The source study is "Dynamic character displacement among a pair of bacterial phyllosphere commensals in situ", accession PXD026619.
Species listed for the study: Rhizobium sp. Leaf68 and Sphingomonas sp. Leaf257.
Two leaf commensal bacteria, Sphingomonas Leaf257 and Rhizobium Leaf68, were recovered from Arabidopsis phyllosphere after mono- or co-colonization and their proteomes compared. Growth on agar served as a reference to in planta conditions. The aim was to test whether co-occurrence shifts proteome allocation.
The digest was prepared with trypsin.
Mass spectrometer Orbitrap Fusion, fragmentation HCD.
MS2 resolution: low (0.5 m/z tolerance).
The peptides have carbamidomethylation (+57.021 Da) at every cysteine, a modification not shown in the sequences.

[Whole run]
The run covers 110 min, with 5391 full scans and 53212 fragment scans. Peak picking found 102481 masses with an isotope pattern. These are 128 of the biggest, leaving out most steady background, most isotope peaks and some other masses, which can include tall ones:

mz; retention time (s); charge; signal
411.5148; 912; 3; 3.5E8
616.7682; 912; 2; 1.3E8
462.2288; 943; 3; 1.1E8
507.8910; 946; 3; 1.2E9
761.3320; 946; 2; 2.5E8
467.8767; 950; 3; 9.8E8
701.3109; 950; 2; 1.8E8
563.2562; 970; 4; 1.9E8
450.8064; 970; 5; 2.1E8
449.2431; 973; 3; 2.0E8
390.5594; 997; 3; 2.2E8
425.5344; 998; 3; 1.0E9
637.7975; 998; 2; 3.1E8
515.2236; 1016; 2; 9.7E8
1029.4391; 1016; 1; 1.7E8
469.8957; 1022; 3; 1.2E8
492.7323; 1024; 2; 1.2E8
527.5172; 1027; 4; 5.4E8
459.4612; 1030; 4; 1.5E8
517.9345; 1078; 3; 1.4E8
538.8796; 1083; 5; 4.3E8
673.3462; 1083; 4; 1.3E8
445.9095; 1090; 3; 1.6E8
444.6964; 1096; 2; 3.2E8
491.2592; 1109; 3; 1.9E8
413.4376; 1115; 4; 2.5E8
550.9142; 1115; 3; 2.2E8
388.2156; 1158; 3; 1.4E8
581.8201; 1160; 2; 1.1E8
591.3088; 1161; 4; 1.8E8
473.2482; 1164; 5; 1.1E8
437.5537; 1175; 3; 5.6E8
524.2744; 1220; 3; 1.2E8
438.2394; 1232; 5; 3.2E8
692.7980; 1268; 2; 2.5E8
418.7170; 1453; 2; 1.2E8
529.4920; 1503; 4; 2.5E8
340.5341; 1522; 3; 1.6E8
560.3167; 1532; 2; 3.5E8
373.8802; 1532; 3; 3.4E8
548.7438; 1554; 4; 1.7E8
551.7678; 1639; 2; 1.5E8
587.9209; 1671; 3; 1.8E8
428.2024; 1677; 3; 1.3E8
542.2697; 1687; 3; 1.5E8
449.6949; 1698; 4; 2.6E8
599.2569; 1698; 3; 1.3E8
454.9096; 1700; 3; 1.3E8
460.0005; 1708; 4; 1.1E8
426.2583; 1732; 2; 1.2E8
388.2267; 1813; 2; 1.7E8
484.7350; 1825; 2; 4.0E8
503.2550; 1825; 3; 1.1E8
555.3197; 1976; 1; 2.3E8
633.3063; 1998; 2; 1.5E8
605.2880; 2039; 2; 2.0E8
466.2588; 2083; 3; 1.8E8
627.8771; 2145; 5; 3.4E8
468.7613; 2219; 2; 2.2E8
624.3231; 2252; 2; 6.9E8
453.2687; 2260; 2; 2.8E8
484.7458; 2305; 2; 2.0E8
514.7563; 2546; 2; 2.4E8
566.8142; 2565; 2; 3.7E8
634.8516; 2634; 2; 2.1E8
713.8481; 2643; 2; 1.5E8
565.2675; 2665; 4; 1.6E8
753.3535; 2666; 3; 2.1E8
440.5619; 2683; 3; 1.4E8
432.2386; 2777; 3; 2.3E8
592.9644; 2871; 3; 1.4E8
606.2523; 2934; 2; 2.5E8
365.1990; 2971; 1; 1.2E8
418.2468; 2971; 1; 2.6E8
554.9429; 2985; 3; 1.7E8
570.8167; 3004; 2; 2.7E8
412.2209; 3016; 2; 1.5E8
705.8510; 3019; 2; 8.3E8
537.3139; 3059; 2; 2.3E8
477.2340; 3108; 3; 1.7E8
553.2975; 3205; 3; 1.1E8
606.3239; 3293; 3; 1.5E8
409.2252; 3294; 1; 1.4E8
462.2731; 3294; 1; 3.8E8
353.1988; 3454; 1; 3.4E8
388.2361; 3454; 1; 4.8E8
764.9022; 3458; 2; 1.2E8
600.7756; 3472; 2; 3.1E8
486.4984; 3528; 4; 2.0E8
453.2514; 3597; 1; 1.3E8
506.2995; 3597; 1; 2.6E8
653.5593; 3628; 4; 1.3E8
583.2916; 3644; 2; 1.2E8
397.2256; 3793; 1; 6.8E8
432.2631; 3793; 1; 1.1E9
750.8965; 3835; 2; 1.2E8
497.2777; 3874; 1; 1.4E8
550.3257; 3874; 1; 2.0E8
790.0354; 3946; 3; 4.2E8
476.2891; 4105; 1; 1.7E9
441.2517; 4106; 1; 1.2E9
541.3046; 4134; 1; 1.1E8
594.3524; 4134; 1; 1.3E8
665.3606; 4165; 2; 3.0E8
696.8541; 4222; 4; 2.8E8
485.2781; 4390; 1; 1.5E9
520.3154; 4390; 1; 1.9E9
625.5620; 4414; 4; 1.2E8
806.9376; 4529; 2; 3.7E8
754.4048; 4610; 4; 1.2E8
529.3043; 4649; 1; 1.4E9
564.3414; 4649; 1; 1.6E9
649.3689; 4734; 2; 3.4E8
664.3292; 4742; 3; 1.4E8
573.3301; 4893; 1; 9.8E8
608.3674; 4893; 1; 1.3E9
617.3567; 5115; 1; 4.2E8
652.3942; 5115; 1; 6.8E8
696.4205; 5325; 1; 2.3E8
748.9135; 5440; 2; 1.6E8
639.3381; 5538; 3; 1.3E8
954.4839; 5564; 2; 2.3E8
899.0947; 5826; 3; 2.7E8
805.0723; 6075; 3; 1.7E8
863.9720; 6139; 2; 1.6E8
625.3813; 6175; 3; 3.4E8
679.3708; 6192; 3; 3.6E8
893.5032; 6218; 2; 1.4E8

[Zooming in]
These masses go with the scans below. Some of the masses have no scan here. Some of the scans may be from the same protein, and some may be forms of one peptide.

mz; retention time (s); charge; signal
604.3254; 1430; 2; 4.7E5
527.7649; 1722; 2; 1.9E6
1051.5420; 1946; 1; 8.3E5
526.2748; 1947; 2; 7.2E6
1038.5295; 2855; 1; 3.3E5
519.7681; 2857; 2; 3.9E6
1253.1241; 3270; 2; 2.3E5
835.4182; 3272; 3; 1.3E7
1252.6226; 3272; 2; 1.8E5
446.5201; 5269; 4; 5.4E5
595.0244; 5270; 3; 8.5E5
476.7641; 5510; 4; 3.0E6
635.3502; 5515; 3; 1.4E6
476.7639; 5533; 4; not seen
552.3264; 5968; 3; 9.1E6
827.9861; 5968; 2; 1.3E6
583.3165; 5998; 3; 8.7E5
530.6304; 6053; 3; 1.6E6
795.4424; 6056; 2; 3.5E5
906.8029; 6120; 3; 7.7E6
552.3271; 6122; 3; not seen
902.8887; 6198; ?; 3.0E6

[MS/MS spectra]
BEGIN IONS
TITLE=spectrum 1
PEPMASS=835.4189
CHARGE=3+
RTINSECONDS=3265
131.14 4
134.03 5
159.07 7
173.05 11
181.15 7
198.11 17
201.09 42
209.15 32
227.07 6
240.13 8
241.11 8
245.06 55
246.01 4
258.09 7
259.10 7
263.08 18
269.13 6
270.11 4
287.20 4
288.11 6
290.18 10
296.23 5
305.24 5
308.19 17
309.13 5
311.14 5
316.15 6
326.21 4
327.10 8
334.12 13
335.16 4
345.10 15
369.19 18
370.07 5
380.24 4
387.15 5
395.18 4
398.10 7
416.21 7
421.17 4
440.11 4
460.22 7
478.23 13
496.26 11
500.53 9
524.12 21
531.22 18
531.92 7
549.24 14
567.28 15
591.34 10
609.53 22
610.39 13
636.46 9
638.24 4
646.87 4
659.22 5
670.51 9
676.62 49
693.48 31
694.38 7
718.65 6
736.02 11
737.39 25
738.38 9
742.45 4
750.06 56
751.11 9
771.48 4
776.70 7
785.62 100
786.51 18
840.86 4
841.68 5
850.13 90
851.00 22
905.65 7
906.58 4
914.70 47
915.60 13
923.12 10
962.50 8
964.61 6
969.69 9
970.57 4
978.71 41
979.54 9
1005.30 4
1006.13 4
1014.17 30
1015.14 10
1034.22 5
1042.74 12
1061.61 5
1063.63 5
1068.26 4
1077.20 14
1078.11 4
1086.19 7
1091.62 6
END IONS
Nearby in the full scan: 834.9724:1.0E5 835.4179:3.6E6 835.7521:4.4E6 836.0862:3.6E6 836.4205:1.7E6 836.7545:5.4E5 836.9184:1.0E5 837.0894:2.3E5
Leading candidate: HAVSTIQPARPLNLAEEQAGSAED
Assignment confidence: 0.99
Competing matches: none close
Annotated peaks: 134.03 [y_1], 263.08 [y_2], 334.12 [y_3], 421.17 [y_4], 478.23 [y_5], 549.24 [y_6], 209.15 [b_2], 308.19 [b_3], 395.18 [b_4], 198.11 [b_4^2], 496.26 [b_5], 305.24 [b_6^2], 737.39 [b_7], 369.19 [b_7^2], 1061.61 [b_10], 636.46 [b_12^2], 693.48 [b_13^2], 750.06 [b_14^2], 500.53 [b_14^3], 785.62 [b_15^2], 524.12 [b_15^3], 850.13 [b_16^2], 567.28 [b_16^3], 914.70 [b_17^2], 978.71 [b_18^2], 1014.17 [b_19^2], 676.62 [b_19^3], 1042.74 [b_20^2], 1086.19 [b_21^2], 245.06 [y_2-H2O], 316.15 [y_3-H2O], 460.22 [y_5-H2O], 290.18 [b_3-H2O], 591.34 [b_6-H2O], 969.69 [b_18-H2O^2], 1077.20 [b_21-H2O^2], 181.15 [a_2], 531.22 [y_6-H2O or b_10^2], 738.38 [b_7 iso1]

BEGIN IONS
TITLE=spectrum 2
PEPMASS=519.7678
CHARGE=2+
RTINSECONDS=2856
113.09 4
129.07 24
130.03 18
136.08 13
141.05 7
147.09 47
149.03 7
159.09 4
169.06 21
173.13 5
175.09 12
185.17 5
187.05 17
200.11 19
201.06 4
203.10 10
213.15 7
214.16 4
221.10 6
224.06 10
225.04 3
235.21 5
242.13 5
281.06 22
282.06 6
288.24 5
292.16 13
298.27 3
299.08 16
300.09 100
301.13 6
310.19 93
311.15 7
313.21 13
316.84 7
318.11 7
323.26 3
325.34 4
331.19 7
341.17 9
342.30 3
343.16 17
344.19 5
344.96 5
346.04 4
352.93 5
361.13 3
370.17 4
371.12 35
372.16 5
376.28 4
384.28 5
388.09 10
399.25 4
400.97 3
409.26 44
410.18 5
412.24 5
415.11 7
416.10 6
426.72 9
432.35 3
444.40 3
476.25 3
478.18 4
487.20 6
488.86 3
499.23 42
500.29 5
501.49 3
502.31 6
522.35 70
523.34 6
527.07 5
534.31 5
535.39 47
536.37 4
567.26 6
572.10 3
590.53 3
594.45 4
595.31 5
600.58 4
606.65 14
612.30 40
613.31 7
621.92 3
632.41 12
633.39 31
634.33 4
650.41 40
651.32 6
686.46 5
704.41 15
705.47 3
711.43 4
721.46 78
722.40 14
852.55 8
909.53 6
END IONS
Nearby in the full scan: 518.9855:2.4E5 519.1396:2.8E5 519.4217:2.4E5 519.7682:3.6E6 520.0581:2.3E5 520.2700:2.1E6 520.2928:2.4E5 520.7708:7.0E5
Leading candidate: EGMAQLVYK
Assignment confidence: 0.99
Competing matches: none close
Annotated peaks: 147.09 [y_1], 310.19 [y_2], 409.26 [y_3], 522.35 [y_4], 650.41 [y_5], 721.46 [y_6], 852.55 [y_7], 426.72 [y_7^2], 909.53 [y_8], 187.05 [b_2], 318.11 [b_3], 129.07 [y_1-H2O], 292.16 [y_2-H2O], 632.41 [y_5-H2O], 633.39 [y_5-NH3], 704.41 [y_6-NH3], 169.06 [b_2-H2O], 300.09 [b_3-H2O], 371.12 [b_4-H2O], 499.23 [b_5-H2O], 612.30 [b_6-H2O], 711.43 [b_7-H2O], 159.09 [a_2], 136.08 [immonium Y], 372.16 [b_4-H2O iso1], 410.18 [y_3 iso1], 523.34 [y_4 iso1], 634.33 [y_5-NH3 iso1], 651.32 [y_5 iso1], 705.47 [y_6-NH3 iso1], 722.40 [y_6 iso1]

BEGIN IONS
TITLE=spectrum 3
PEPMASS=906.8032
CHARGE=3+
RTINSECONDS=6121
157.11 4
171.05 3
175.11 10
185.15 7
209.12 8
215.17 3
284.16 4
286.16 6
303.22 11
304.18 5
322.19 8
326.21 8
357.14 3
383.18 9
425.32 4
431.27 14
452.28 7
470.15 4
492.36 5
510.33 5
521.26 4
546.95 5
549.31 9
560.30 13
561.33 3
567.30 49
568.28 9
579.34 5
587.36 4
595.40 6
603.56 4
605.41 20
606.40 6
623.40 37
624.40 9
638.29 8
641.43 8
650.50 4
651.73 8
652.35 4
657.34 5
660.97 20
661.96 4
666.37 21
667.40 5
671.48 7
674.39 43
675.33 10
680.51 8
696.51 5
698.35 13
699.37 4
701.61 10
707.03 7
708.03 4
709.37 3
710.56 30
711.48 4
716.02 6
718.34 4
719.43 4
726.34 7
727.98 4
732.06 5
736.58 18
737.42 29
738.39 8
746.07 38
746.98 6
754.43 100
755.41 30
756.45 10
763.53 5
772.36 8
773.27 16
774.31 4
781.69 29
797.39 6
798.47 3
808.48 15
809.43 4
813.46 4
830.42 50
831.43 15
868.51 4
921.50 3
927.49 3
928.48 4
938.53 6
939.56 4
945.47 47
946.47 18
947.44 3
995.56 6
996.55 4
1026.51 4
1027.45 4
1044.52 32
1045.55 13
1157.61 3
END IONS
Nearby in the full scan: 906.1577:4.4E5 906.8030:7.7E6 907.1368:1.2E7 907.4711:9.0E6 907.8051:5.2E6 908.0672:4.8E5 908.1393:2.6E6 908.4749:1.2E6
Leading candidate: HAISTIMPSGPLDVAAIVDGVNEQQR
Assignment confidence: 0.99
Competing matches: none close
Annotated peaks: 175.11 [y_1], 303.22 [y_2], 431.27 [y_3], 560.30 [y_4], 674.39 [y_5], 830.42 [y_7], 945.47 [y_8], 1044.52 [y_9], 1157.61 [y_10], 209.12 [b_2], 322.19 [b_3], 510.33 [b_5], 623.40 [b_6], 754.43 [b_7], 938.53 [b_9], 995.56 [b_10], 660.97 [b_13^2], 710.56 [b_14^2], 746.07 [b_15^2], 781.69 [b_16^2], 157.11 [y_1-H2O], 286.16 [y_2-NH3], 657.34 [y_5-NH3], 813.46 [y_7-NH3], 927.49 [y_8-H2O], 928.48 [y_8-NH3], 1026.51 [y_9-H2O], 605.41 [b_6-H2O], 701.61 [b_14-H2O^2], 561.33 [y_4 iso1], 606.40 [b_6-H2O iso1], 624.40 [b_6 iso1], 675.33 [y_5 iso1], 831.43 [y_7 iso1], 946.47 [y_8 iso1], 996.55 [b_10 iso1], 1045.55 [y_9 iso1]

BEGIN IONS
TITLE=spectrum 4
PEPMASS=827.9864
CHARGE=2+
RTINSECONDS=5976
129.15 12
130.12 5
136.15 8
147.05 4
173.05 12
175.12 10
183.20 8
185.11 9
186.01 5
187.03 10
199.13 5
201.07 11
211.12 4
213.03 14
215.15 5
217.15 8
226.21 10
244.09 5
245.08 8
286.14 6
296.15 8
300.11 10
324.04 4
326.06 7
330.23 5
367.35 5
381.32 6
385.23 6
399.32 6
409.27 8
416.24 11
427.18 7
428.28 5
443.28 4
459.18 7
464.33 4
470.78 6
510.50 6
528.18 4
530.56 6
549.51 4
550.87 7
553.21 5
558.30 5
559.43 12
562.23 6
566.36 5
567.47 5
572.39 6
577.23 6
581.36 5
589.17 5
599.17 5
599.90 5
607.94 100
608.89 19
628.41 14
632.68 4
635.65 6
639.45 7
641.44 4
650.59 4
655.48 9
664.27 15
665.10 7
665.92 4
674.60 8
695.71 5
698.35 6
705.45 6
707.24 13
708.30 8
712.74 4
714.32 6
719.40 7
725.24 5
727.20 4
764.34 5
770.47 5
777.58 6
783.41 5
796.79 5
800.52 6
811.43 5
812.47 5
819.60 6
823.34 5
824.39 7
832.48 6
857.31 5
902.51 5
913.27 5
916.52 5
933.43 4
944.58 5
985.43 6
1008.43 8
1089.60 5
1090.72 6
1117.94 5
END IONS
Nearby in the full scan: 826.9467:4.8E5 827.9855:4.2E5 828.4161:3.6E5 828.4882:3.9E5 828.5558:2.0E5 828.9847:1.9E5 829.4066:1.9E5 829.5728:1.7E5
Leading candidate: KNPLLQEIFLNAVR
Assignment confidence: 0.90
Competing matches: none close
Annotated peaks: 175.12 [y_1], 459.18 [y_4], 572.39 [y_5], 719.40 [y_6], 832.48 [y_7], 1089.60 [y_9], 707.24 [y_12^2], 566.36 [b_5], 823.34 [b_7], 226.21 [b_2-NH3], 215.15 [a_2]

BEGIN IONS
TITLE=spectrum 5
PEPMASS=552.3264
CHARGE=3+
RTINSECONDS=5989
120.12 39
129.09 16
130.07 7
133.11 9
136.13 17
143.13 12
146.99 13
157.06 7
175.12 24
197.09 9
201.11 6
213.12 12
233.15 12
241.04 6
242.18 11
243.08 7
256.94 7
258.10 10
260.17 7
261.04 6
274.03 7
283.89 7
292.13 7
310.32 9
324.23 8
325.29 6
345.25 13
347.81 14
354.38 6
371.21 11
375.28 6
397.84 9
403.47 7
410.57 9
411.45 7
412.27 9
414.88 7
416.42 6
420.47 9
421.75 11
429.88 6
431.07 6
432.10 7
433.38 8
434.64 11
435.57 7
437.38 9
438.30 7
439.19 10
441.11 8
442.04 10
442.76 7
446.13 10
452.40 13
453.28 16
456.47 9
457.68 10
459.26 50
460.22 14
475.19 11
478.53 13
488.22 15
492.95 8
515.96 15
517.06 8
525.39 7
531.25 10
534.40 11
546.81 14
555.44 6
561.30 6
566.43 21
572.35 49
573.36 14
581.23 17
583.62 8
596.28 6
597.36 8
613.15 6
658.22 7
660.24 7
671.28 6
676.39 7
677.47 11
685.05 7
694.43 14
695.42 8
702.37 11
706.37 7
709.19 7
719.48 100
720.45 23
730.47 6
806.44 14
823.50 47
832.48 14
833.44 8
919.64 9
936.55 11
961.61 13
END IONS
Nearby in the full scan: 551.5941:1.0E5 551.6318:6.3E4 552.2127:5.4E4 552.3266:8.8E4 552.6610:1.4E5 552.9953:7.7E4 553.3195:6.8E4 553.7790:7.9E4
The same neutral mass as scan 4, in a different charge state and at about the same time. Shared peaks include scan 4's b_5, b_7, y_1, y_4, y_5, y_6 and y_7.
Leading candidate: KNPLLQEIFLNAVR
Assignment confidence: 0.99
Competing matches: none close
Annotated peaks: 175.12 [y_1], 345.25 [y_3], 459.26 [y_4], 572.35 [y_5], 719.48 [y_6], 832.48 [y_7], 961.61 [y_8], 453.28 [b_4], 566.43 [b_5], 694.43 [b_6], 347.81 [b_6^2], 823.50 [b_7], 412.27 [b_7^2], 936.55 [b_8], 702.37 [y_6-NH3], 676.39 [b_6-H2O], 120.12 [immonium F], 460.22 [y_4 iso1], 573.36 [y_5 iso1], 695.42 [b_6 iso1], 720.45 [y_6 iso1], 833.44 [y_7 iso1]

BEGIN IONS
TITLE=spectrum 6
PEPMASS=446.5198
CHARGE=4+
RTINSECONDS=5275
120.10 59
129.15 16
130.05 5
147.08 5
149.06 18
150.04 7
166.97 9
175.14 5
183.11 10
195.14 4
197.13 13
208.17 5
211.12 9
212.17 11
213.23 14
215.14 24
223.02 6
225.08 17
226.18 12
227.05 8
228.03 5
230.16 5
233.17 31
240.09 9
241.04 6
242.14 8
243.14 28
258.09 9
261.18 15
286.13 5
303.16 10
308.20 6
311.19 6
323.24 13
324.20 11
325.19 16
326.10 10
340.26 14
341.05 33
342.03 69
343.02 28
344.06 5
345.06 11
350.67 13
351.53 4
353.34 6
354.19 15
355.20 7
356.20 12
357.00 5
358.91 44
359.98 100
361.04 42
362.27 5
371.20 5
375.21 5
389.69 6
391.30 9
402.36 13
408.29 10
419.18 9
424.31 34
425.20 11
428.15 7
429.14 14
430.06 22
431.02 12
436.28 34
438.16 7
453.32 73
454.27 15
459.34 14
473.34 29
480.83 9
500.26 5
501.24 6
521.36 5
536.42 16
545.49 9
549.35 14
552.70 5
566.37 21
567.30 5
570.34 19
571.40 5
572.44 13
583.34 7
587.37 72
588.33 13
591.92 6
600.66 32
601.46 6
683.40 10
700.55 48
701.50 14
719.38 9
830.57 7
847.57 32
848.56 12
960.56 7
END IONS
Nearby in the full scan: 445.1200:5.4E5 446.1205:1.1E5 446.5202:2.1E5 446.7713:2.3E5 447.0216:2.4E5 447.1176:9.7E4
Relative to scan 4, the neutral mass is about 128.09 Da heavier. The peaks in common include that scan's b_5. Moved by the same mass: that scan's y_1 to 303.16 (y_2 here), y_4 to 587.37 (y_5 here), y_5 to 700.55 (y_6 here), y_6 to 847.57 (y_7 here), y_7 to 960.56 (y_8 here).
Leading candidate: KNPLLQEIFLNAVRK
Assignment confidence: 0.99
Competing matches: none close
Annotated peaks: 147.08 [y_1], 303.16 [y_2], 402.36 [y_3], 473.34 [y_4], 587.37 [y_5], 700.55 [y_6], 847.57 [y_7], 424.31 [y_7^2], 960.56 [y_8], 480.83 [y_8^2], 545.49 [y_9^2], 243.14 [b_2], 340.26 [b_3], 453.32 [b_4], 566.37 [b_5], 129.15 [y_1-H2O], 570.34 [y_5-NH3], 683.40 [y_6-NH3], 323.24 [b_3-NH3], 436.28 [b_4-NH3], 549.35 [b_5-NH3], 215.14 [a_2], 120.10 [immonium F], 454.27 [b_4 iso1], 567.30 [b_5 iso1], 571.40 [y_5-NH3 iso1], 588.33 [y_5 iso1], 701.50 [y_6 iso1], 848.56 [y_7 iso1]

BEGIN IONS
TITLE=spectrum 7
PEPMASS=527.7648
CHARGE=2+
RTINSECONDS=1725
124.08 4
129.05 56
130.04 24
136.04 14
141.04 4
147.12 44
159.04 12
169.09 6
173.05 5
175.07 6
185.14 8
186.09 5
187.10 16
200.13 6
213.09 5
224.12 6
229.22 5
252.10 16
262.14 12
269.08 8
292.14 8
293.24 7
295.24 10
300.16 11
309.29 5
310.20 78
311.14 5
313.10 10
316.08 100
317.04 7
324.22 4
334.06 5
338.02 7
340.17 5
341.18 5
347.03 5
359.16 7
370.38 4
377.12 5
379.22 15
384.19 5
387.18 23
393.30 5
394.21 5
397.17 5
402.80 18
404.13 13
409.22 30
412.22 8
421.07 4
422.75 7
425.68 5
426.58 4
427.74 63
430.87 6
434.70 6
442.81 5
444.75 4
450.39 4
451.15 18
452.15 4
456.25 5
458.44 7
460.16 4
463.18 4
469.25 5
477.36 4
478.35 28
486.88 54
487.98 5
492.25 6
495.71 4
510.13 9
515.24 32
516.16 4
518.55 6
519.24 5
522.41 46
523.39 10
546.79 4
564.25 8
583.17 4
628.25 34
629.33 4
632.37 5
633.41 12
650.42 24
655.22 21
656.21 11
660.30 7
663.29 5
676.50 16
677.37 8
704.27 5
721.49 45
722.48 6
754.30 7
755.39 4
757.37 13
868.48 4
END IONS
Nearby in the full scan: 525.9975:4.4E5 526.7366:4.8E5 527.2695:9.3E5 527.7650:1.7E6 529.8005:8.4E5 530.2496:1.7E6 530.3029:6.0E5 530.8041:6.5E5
Relative to scan 2, this peptide measures about 15.99 Da heavier. Shared peaks include scan 2's b_2, y_1, y_2, y_3, y_4, y_5 and y_6. Moved by the same mass: that scan's b_3 to 334.06, y_7 to 868.48.
Leading candidate: EGM(ox)AQLVYK
Assignment confidence: 0.99
Competing matches: none close
Annotated peaks: 147.12 [y_1], 310.20 [y_2], 409.22 [y_3], 522.41 [y_4], 650.42 [y_5], 721.49 [y_6], 868.48 [y_7], 187.10 [b_2], 334.06 [b_3], 129.05 [y_1-H2O], 292.14 [y_2-H2O], 633.41 [y_5-NH3], 169.09 [b_2-H2O], 316.08 [b_3-H2O], 387.18 [b_4-H2O], 515.24 [b_5-H2O], 628.25 [b_6-H2O], 159.04 [a_2], 136.04 [immonium Y], 523.39 [y_4 iso1], 722.48 [y_6 iso1]

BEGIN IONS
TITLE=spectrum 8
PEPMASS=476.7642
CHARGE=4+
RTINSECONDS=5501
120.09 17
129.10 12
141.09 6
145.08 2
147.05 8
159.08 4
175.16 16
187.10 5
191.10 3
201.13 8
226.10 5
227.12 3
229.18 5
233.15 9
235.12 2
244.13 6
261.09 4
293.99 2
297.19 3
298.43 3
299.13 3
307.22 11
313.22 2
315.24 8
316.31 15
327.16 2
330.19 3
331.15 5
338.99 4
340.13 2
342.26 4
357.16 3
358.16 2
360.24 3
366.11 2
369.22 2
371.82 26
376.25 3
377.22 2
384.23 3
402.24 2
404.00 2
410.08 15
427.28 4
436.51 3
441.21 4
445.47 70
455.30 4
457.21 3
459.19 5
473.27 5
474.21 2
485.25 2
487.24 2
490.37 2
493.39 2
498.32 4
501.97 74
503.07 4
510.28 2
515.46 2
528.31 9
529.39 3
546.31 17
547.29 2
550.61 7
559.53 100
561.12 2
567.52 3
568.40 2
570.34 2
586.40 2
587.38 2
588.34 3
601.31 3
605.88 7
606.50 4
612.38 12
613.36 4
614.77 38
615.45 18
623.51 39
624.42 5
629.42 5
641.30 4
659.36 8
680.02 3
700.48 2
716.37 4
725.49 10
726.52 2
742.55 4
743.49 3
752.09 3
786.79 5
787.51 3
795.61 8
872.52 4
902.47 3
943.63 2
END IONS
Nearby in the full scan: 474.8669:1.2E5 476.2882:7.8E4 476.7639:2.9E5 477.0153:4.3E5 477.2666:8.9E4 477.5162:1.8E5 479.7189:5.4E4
Leading candidate: ADKSGSLQDLFLNALRR
Assignment confidence: 0.99
Competing matches: none close
Annotated peaks: 175.16 [y_1], 515.46 [y_4], 742.55 [y_6], 371.82 [y_6^2], 445.47 [y_7^2], 559.53 [y_9^2], 623.51 [y_10^2], 795.61 [y_14^2], 187.10 [b_2], 315.24 [b_3], 402.24 [b_4], 459.19 [b_5], 546.31 [b_6], 659.36 [b_7], 902.47 [b_9], 612.38 [y_5-NH3], 725.49 [y_6-NH3], 528.31 [b_6-H2O], 159.08 [a_2], 501.97 [y_8^2 or y_13^3], 120.09 [immonium F], 529.39 [b_6-H2O iso1], 547.29 [b_6 iso1], 613.36 [y_5-NH3 iso1], 726.52 [y_6-NH3 iso1]

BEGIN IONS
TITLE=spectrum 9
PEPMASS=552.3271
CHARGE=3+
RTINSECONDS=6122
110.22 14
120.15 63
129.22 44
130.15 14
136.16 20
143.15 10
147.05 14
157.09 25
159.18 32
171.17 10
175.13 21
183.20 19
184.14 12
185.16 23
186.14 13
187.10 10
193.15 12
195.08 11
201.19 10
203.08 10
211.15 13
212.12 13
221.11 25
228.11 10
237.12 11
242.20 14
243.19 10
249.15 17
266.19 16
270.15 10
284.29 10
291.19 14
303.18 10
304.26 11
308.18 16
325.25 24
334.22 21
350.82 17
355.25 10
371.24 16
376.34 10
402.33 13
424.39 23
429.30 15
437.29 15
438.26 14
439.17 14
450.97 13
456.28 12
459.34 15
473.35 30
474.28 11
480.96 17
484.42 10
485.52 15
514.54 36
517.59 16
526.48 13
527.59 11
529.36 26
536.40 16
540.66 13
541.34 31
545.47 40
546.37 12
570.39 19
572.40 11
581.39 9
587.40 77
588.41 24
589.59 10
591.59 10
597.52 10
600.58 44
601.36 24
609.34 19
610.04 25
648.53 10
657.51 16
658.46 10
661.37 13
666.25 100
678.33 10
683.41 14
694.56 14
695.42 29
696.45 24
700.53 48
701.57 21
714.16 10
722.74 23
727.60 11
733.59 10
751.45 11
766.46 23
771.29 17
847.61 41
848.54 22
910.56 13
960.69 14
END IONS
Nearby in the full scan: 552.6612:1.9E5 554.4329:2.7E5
Compared with scan 6, the neutral mass is about 128.09 Da lighter. The peaks in common include scan 6's y_4, y_5, y_6, y_7, y_7^2, y_8, y_8^2 and y_9^2. Moved by the same mass: scan 6's b_3 to 212.12 (b_2 here), b_4 to 325.25 (b_3 here).
Leading candidate: NPLLQEIFLNAVRK
Assignment confidence: 0.99
Competing matches: none close
Annotated peaks: 303.18 [y_2], 402.33 [y_3], 473.35 [y_4], 587.40 [y_5], 700.53 [y_6], 847.61 [y_7], 424.39 [y_7^2], 960.69 [y_8], 480.96 [y_8^2], 545.47 [y_9^2], 666.25 [y_11^2], 722.74 [y_12^2], 771.29 [y_13^2], 514.54 [y_13^3], 212.12 [b_2], 325.25 [b_3], 695.42 [b_6], 129.22 [y_1-H2O], 570.39 [y_5-NH3], 600.58 [y_10-H2O^2], 195.08 [b_2-NH3], 308.18 [b_3-NH3], 120.15 [immonium F], 474.28 [y_4 iso1], 588.41 [y_5 iso1], 701.57 [y_6 iso1], 848.54 [y_7 iso1]

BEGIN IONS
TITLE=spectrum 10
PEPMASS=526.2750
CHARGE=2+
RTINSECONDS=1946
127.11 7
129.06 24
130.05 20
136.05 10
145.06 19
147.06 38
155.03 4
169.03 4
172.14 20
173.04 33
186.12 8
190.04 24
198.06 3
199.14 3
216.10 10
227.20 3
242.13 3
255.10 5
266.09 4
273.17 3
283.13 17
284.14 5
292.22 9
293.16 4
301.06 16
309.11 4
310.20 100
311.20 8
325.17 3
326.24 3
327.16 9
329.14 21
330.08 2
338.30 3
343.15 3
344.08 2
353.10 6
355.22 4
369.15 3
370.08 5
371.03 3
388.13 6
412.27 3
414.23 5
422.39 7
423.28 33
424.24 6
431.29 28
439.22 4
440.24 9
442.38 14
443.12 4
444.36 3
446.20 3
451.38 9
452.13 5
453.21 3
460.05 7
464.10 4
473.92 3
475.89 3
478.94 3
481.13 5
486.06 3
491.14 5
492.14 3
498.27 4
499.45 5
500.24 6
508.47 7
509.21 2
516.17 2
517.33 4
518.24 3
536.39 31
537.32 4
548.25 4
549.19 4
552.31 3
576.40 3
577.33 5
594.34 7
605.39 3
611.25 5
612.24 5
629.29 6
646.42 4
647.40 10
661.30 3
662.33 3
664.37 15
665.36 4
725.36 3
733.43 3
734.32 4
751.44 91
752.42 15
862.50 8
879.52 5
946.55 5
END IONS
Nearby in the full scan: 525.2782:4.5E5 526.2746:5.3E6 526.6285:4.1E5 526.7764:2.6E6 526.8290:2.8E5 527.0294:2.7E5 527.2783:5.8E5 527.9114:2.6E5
Leading candidate: DGQSQLIYK
Assignment confidence: 0.99
Competing matches: none close
Annotated peaks: 147.06 [y_1], 310.20 [y_2], 423.28 [y_3], 536.39 [y_4], 664.37 [y_5], 751.44 [y_6], 879.52 [y_7], 440.24 [y_7^2], 173.04 [b_2], 301.06 [b_3], 388.13 [b_4], 516.17 [b_5], 629.29 [b_6], 129.06 [y_1-H2O], 292.22 [y_2-H2O], 647.40 [y_5-NH3], 733.43 [y_6-H2O], 862.50 [y_7-NH3], 431.29 [y_7-H2O^2], 155.03 [b_2-H2O], 283.13 [b_3-H2O], 498.27 [b_5-H2O], 611.25 [b_6-H2O], 725.36 [b_7-NH3], 145.06 [a_2], 273.17 [a_3], 136.05 [immonium Y], 424.24 [y_3 iso1], 537.32 [y_4 iso1], 665.36 [y_5 iso1], 752.42 [y_6 iso1]

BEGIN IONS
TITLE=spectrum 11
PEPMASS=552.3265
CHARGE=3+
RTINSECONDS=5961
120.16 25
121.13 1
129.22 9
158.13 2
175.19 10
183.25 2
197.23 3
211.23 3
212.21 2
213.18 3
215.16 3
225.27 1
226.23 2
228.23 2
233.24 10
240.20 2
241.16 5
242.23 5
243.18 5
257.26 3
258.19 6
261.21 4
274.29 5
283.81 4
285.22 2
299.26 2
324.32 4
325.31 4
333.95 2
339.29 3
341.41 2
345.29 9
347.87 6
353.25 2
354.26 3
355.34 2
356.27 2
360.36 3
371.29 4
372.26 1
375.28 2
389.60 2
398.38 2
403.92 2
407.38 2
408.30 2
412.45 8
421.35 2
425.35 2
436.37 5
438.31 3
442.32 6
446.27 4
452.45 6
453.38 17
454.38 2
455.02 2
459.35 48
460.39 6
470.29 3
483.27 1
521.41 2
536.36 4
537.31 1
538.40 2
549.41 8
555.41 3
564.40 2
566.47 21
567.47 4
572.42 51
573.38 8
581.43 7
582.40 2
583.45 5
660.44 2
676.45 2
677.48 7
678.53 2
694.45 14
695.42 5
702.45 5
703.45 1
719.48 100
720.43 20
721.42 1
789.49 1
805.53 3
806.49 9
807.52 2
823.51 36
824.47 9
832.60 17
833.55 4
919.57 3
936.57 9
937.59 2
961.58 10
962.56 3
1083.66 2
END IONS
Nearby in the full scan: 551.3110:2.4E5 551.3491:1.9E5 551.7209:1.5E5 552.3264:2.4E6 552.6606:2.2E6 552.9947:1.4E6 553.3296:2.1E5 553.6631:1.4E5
The same precursor as scan 5 and at about the same time. Recurring here: that scan's b_8, y_1, y_3, y_4, y_5, y_6, y_7 and y_8.
Leading candidate: KNPLLQEIFLNAVR
Assignment confidence: 0.99
Competing matches: none close
Annotated peaks: 175.19 [y_1], 274.29 [y_2], 345.29 [y_3], 459.35 [y_4], 572.42 [y_5], 719.48 [y_6], 832.60 [y_7], 961.58 [y_8], 243.18 [b_2], 453.38 [b_4], 566.47 [b_5], 694.45 [b_6], 823.51 [b_7], 412.45 [b_7^2], 936.57 [b_8], 1083.66 [b_9], 257.26 [y_2-NH3], 442.32 [y_4-NH3], 555.41 [y_5-NH3], 702.45 [y_6-NH3], 549.41 [b_5-NH3], 677.48 [b_6-NH3], 805.53 [b_7-H2O], 806.49 [b_7-NH3], 919.57 [b_8-NH3], 215.16 [a_2], 120.16 [immonium F], 454.38 [b_4 iso1], 460.39 [y_4 iso1], 567.47 [b_5 iso1], 573.38 [y_5 iso1], 678.53 [b_6-NH3 iso1], 695.42 [b_6 iso1], 703.45 [y_6-NH3 iso1], 720.43 [y_6 iso1], 807.52 [b_7-NH3 iso1], 824.47 [b_7 iso1], 833.55 [y_7 iso1], 937.59 [b_8 iso1], 962.56 [y_8 iso1]

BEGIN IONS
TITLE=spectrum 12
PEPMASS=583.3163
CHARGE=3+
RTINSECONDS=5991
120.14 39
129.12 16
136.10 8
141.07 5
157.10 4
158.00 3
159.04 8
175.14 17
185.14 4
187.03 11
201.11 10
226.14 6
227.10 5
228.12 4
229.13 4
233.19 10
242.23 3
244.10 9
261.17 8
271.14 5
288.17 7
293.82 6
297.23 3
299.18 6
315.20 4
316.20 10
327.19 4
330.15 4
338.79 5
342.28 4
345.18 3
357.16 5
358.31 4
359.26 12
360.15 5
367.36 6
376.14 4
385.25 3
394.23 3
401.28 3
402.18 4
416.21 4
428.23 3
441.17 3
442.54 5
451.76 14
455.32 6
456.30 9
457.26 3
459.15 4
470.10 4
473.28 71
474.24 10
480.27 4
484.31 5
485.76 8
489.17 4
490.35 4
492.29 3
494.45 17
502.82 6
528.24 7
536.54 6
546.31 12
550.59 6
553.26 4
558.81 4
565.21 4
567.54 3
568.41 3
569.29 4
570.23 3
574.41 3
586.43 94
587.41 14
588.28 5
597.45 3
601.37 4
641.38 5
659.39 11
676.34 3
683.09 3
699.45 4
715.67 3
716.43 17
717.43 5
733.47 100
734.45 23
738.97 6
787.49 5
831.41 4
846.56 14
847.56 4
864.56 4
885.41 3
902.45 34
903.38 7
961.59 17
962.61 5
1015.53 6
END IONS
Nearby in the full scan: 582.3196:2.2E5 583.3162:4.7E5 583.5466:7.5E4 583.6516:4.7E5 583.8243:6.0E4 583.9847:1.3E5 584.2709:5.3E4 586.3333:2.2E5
Against scan 8, this peptide measures about 156.10 Da lighter. The peaks in common include scan 8's b_2, b_3, b_4, b_6, b_7, b_9 and y_1. Moved by the same mass: that scan's y_4 to 359.26 (y_3 here), y_6 to 586.43 (y_5 here).
Leading candidate: ADKSGSLQDLFLNALR
Assignment confidence: 0.99
Competing matches: none close
Annotated peaks: 175.14 [y_1], 288.17 [y_2], 359.26 [y_3], 473.28 [y_4], 586.43 [y_5], 733.47 [y_6], 846.56 [y_7], 961.59 [y_8], 187.03 [b_2], 315.20 [b_3], 402.18 [b_4], 546.31 [b_6], 659.39 [b_7], 394.23 [b_8^2], 902.45 [b_9], 451.76 [b_9^2], 1015.53 [b_10], 157.10 [y_1-H2O], 342.28 [y_3-NH3], 455.32 [y_4-H2O], 456.30 [y_4-NH3], 716.43 [y_6-NH3], 297.23 [b_3-H2O], 528.24 [b_6-H2O], 641.38 [b_7-H2O], 120.14 [immonium F], 457.26 [y_4-NH3 iso1], 474.24 [y_4 iso1], 587.41 [y_5 iso1], 734.45 [y_6 iso1], 847.56 [y_7 iso1], 903.38 [b_9 iso1], 962.61 [y_8 iso1]

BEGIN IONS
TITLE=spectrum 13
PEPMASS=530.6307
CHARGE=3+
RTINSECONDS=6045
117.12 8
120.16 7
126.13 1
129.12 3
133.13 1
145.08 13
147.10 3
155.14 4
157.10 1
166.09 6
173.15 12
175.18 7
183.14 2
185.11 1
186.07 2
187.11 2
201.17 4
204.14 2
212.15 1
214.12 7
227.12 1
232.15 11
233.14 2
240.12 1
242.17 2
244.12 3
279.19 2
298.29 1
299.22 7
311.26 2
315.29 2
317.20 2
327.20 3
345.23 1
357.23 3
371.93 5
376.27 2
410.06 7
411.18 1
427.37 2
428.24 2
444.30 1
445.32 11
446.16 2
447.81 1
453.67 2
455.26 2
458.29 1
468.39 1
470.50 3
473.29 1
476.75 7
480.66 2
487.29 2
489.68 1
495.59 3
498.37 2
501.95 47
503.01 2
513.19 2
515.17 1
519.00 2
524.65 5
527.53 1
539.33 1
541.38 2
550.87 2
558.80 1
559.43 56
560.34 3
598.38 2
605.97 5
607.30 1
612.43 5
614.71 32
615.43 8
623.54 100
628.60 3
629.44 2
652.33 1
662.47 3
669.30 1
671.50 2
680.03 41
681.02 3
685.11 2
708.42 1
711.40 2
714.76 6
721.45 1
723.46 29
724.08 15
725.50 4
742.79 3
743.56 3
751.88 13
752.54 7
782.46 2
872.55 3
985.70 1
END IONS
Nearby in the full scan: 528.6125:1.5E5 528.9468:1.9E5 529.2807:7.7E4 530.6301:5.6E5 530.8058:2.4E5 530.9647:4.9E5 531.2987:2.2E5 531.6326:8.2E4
Against scan 8, the neutral mass is about 314.16 Da lighter. The peaks in common include that scan's y_1, y_6^2, y_9^2 and y_10^2. Shifted by that mass: scan 8's b_5 to 145.08 (b_2 here), b_6 to 232.15 (b_3 here).
Leading candidate: SGSLQDLFLNALRR
Assignment confidence: 0.99
Competing matches: none close
Annotated peaks: 175.18 [y_1], 371.93 [y_6^2], 559.43 [y_9^2], 623.54 [y_10^2], 680.03 [y_11^2], 723.46 [y_12^2], 751.88 [y_13^2], 145.08 [b_2], 232.15 [b_3], 173.15 [b_4^2], 612.43 [y_5-NH3], 725.50 [y_6-NH3], 214.12 [b_3-H2O], 327.20 [b_4-H2O], 117.12 [a_2], 445.32 [y_7^2 or a_5], 501.95 [y_8^2 or y_13^3], 120.16 [immonium F]

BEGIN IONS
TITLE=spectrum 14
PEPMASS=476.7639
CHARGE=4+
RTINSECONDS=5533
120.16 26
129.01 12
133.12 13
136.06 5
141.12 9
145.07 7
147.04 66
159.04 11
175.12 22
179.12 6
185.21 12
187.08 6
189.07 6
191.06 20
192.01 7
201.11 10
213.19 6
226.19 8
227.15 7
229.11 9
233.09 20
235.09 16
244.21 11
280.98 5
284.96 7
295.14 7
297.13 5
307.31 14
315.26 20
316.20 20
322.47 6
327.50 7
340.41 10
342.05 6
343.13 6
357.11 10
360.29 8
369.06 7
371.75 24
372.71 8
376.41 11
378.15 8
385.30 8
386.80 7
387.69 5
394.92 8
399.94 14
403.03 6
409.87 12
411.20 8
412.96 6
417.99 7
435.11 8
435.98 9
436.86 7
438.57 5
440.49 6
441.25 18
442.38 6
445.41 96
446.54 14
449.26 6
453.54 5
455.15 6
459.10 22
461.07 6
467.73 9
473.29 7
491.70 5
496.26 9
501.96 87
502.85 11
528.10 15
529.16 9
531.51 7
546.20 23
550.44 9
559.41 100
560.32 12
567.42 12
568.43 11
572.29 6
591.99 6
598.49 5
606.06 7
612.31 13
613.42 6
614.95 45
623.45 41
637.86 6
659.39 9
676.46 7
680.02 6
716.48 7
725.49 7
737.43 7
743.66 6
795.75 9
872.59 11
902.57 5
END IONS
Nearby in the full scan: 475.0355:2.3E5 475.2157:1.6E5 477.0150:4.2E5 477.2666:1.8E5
The same precursor as scan 8. The peaks in common include scan 8's b_6, b_7, y_1, y_6^2, y_7^2, y_9^2, y_10^2 and y_14^2.
Leading candidate: ADKSGSLQDLFLNALRR
Assignment confidence: 0.99
Competing matches: none close
Annotated peaks: 175.12 [y_1], 371.75 [y_6^2], 445.41 [y_7^2], 501.96 [y_8^2], 559.41 [y_9^2], 623.45 [y_10^2], 680.02 [y_11^2], 795.75 [y_14^2], 187.08 [b_2], 459.10 [b_5], 546.20 [b_6], 659.39 [b_7], 297.13 [b_3-H2O], 441.25 [b_5-H2O], 159.04 [a_2], 315.26 [b_3 or y_5^2], 120.16 [immonium F], 442.38 [b_5-H2O iso1]

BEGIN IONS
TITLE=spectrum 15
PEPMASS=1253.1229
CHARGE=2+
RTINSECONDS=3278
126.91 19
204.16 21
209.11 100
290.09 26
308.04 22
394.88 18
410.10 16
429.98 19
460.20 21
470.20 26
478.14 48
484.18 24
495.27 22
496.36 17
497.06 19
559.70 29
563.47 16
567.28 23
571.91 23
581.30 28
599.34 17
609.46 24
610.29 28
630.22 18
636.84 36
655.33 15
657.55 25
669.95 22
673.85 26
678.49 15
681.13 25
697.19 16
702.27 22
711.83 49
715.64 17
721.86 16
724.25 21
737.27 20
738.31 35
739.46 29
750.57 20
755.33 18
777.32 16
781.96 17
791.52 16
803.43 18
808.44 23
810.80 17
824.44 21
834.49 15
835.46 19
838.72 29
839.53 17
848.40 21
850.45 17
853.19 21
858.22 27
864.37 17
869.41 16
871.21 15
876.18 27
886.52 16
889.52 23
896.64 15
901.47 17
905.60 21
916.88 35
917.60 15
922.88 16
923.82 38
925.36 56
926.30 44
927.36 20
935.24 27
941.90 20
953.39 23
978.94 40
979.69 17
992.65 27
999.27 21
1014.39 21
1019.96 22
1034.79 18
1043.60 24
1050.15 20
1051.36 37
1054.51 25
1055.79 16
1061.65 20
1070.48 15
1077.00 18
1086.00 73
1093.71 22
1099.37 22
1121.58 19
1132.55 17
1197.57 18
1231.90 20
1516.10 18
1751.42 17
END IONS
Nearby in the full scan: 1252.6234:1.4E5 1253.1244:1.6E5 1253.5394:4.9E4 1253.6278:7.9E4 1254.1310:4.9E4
Leading candidate: HAVSTIQPARPLNLAEEQAGSAED picked at isotope +1
Assignment confidence: 0.95
Competing matches: none close
Annotated peaks: 478.14 [y_5], 935.24 [y_9], 1055.79 [y_20^2], 209.11 [b_2], 308.04 [b_3], 609.46 [b_6], 737.27 [b_7], 834.49 [b_8], 905.60 [b_9], 1061.65 [b_10], 636.84 [b_12^2], 978.94 [b_18^2], 1086.00 [b_21^2], 460.20 [y_5-H2O], 290.09 [b_3-H2O], 1043.60 [b_10-H2O], 581.30 [a_6]

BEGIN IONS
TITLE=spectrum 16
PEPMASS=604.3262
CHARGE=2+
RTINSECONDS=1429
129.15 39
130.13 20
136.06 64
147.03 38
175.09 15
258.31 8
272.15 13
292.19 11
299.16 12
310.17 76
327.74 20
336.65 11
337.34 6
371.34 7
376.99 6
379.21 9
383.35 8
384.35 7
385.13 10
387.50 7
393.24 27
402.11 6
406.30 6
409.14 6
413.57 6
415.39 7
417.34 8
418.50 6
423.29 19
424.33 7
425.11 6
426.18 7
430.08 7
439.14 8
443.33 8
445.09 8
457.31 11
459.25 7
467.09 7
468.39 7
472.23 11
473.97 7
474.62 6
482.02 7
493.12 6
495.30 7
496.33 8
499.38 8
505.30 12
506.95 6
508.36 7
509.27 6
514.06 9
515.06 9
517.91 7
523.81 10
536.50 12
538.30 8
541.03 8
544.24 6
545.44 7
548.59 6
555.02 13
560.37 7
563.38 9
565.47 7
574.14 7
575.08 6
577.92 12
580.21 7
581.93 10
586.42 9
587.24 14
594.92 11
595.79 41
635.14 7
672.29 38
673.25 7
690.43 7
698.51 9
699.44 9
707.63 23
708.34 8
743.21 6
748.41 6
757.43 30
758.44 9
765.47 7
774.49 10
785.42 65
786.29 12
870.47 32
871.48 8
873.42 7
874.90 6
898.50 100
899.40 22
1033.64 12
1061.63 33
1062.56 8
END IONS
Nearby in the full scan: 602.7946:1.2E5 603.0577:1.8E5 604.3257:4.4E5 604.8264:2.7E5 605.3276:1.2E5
Against scan 10, this peptide measures about 156.10 Da heavier. Shared peaks include scan 10's y_1, y_2, y_3 and y_4. Shifted by that mass: that scan's b_3 to 457.31 (b_4 here), b_4 to 544.24 (b_5 here), b_5 to 672.29 (b_6 here), b_6 to 785.42 (b_7 here).
Leading candidate: RDGQSQLIYK
Assignment confidence: 0.99
Competing matches: none close
Annotated peaks: 147.03 [y_1], 310.17 [y_2], 423.29 [y_3], 536.50 [y_4], 272.15 [b_2], 457.31 [b_4], 544.24 [b_5], 672.29 [b_6], 785.42 [b_7], 393.24 [b_7^2], 898.50 [b_8], 1061.63 [b_9], 292.19 [y_2-H2O], 406.30 [y_3-NH3], 439.14 [b_4-H2O], 129.15 [a_1], 136.06 [immonium Y], 424.33 [y_3 iso1], 673.25 [b_6 iso1], 786.29 [b_7 iso1], 899.40 [b_8 iso1], 1062.56 [b_9 iso1]

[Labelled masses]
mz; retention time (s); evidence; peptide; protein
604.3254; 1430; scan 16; RDGQSQLIYK; hfq
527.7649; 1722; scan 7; EGM(ox)AQLVYK; hfq
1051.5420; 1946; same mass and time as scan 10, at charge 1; DGQSQLIYK; hfq
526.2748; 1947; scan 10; DGQSQLIYK; hfq
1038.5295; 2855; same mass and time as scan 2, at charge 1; EGMAQLVYK; hfq
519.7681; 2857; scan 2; EGMAQLVYK; hfq
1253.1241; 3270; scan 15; HAVSTIQPARPLNLAEEQAGSAED picked at isotope +1; hfq
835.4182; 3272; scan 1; HAVSTIQPARPLNLAEEQAGSAED; hfq
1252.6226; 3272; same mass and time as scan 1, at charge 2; HAVSTIQPARPLNLAEEQAGSAED; hfq
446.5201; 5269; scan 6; KNPLLQEIFLNAVRK; hfq
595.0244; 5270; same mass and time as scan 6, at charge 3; KNPLLQEIFLNAVRK; hfq
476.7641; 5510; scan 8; ADKSGSLQDLFLNALRR; hfq
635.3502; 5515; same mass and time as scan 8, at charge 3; ADKSGSLQDLFLNALRR; hfq
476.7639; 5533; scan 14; ADKSGSLQDLFLNALRR; hfq
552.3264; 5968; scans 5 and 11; KNPLLQEIFLNAVR; hfq
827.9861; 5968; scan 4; KNPLLQEIFLNAVR; hfq
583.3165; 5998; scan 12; ADKSGSLQDLFLNALR; hfq
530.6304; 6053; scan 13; SGSLQDLFLNALRR; hfq
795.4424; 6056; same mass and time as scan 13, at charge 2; SGSLQDLFLNALRR; hfq
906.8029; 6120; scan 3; HAISTIMPSGPLDVAAIVDGVNEQQR; hfq
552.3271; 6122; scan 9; NPLLQEIFLNAVRK; hfq
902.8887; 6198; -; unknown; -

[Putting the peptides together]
- Scans 1, 2, 3, 4, 5, 6, 7, 8, 9, 10, 11, 12, 13, 14, 15 and 16: 11 peptides of RNA-binding protein Hfq (hfq, A0ABU5LL07, Sphingomonas sanguinis). These scans cover residues 23-39, 70-120 and 152-184 of its 184 residues.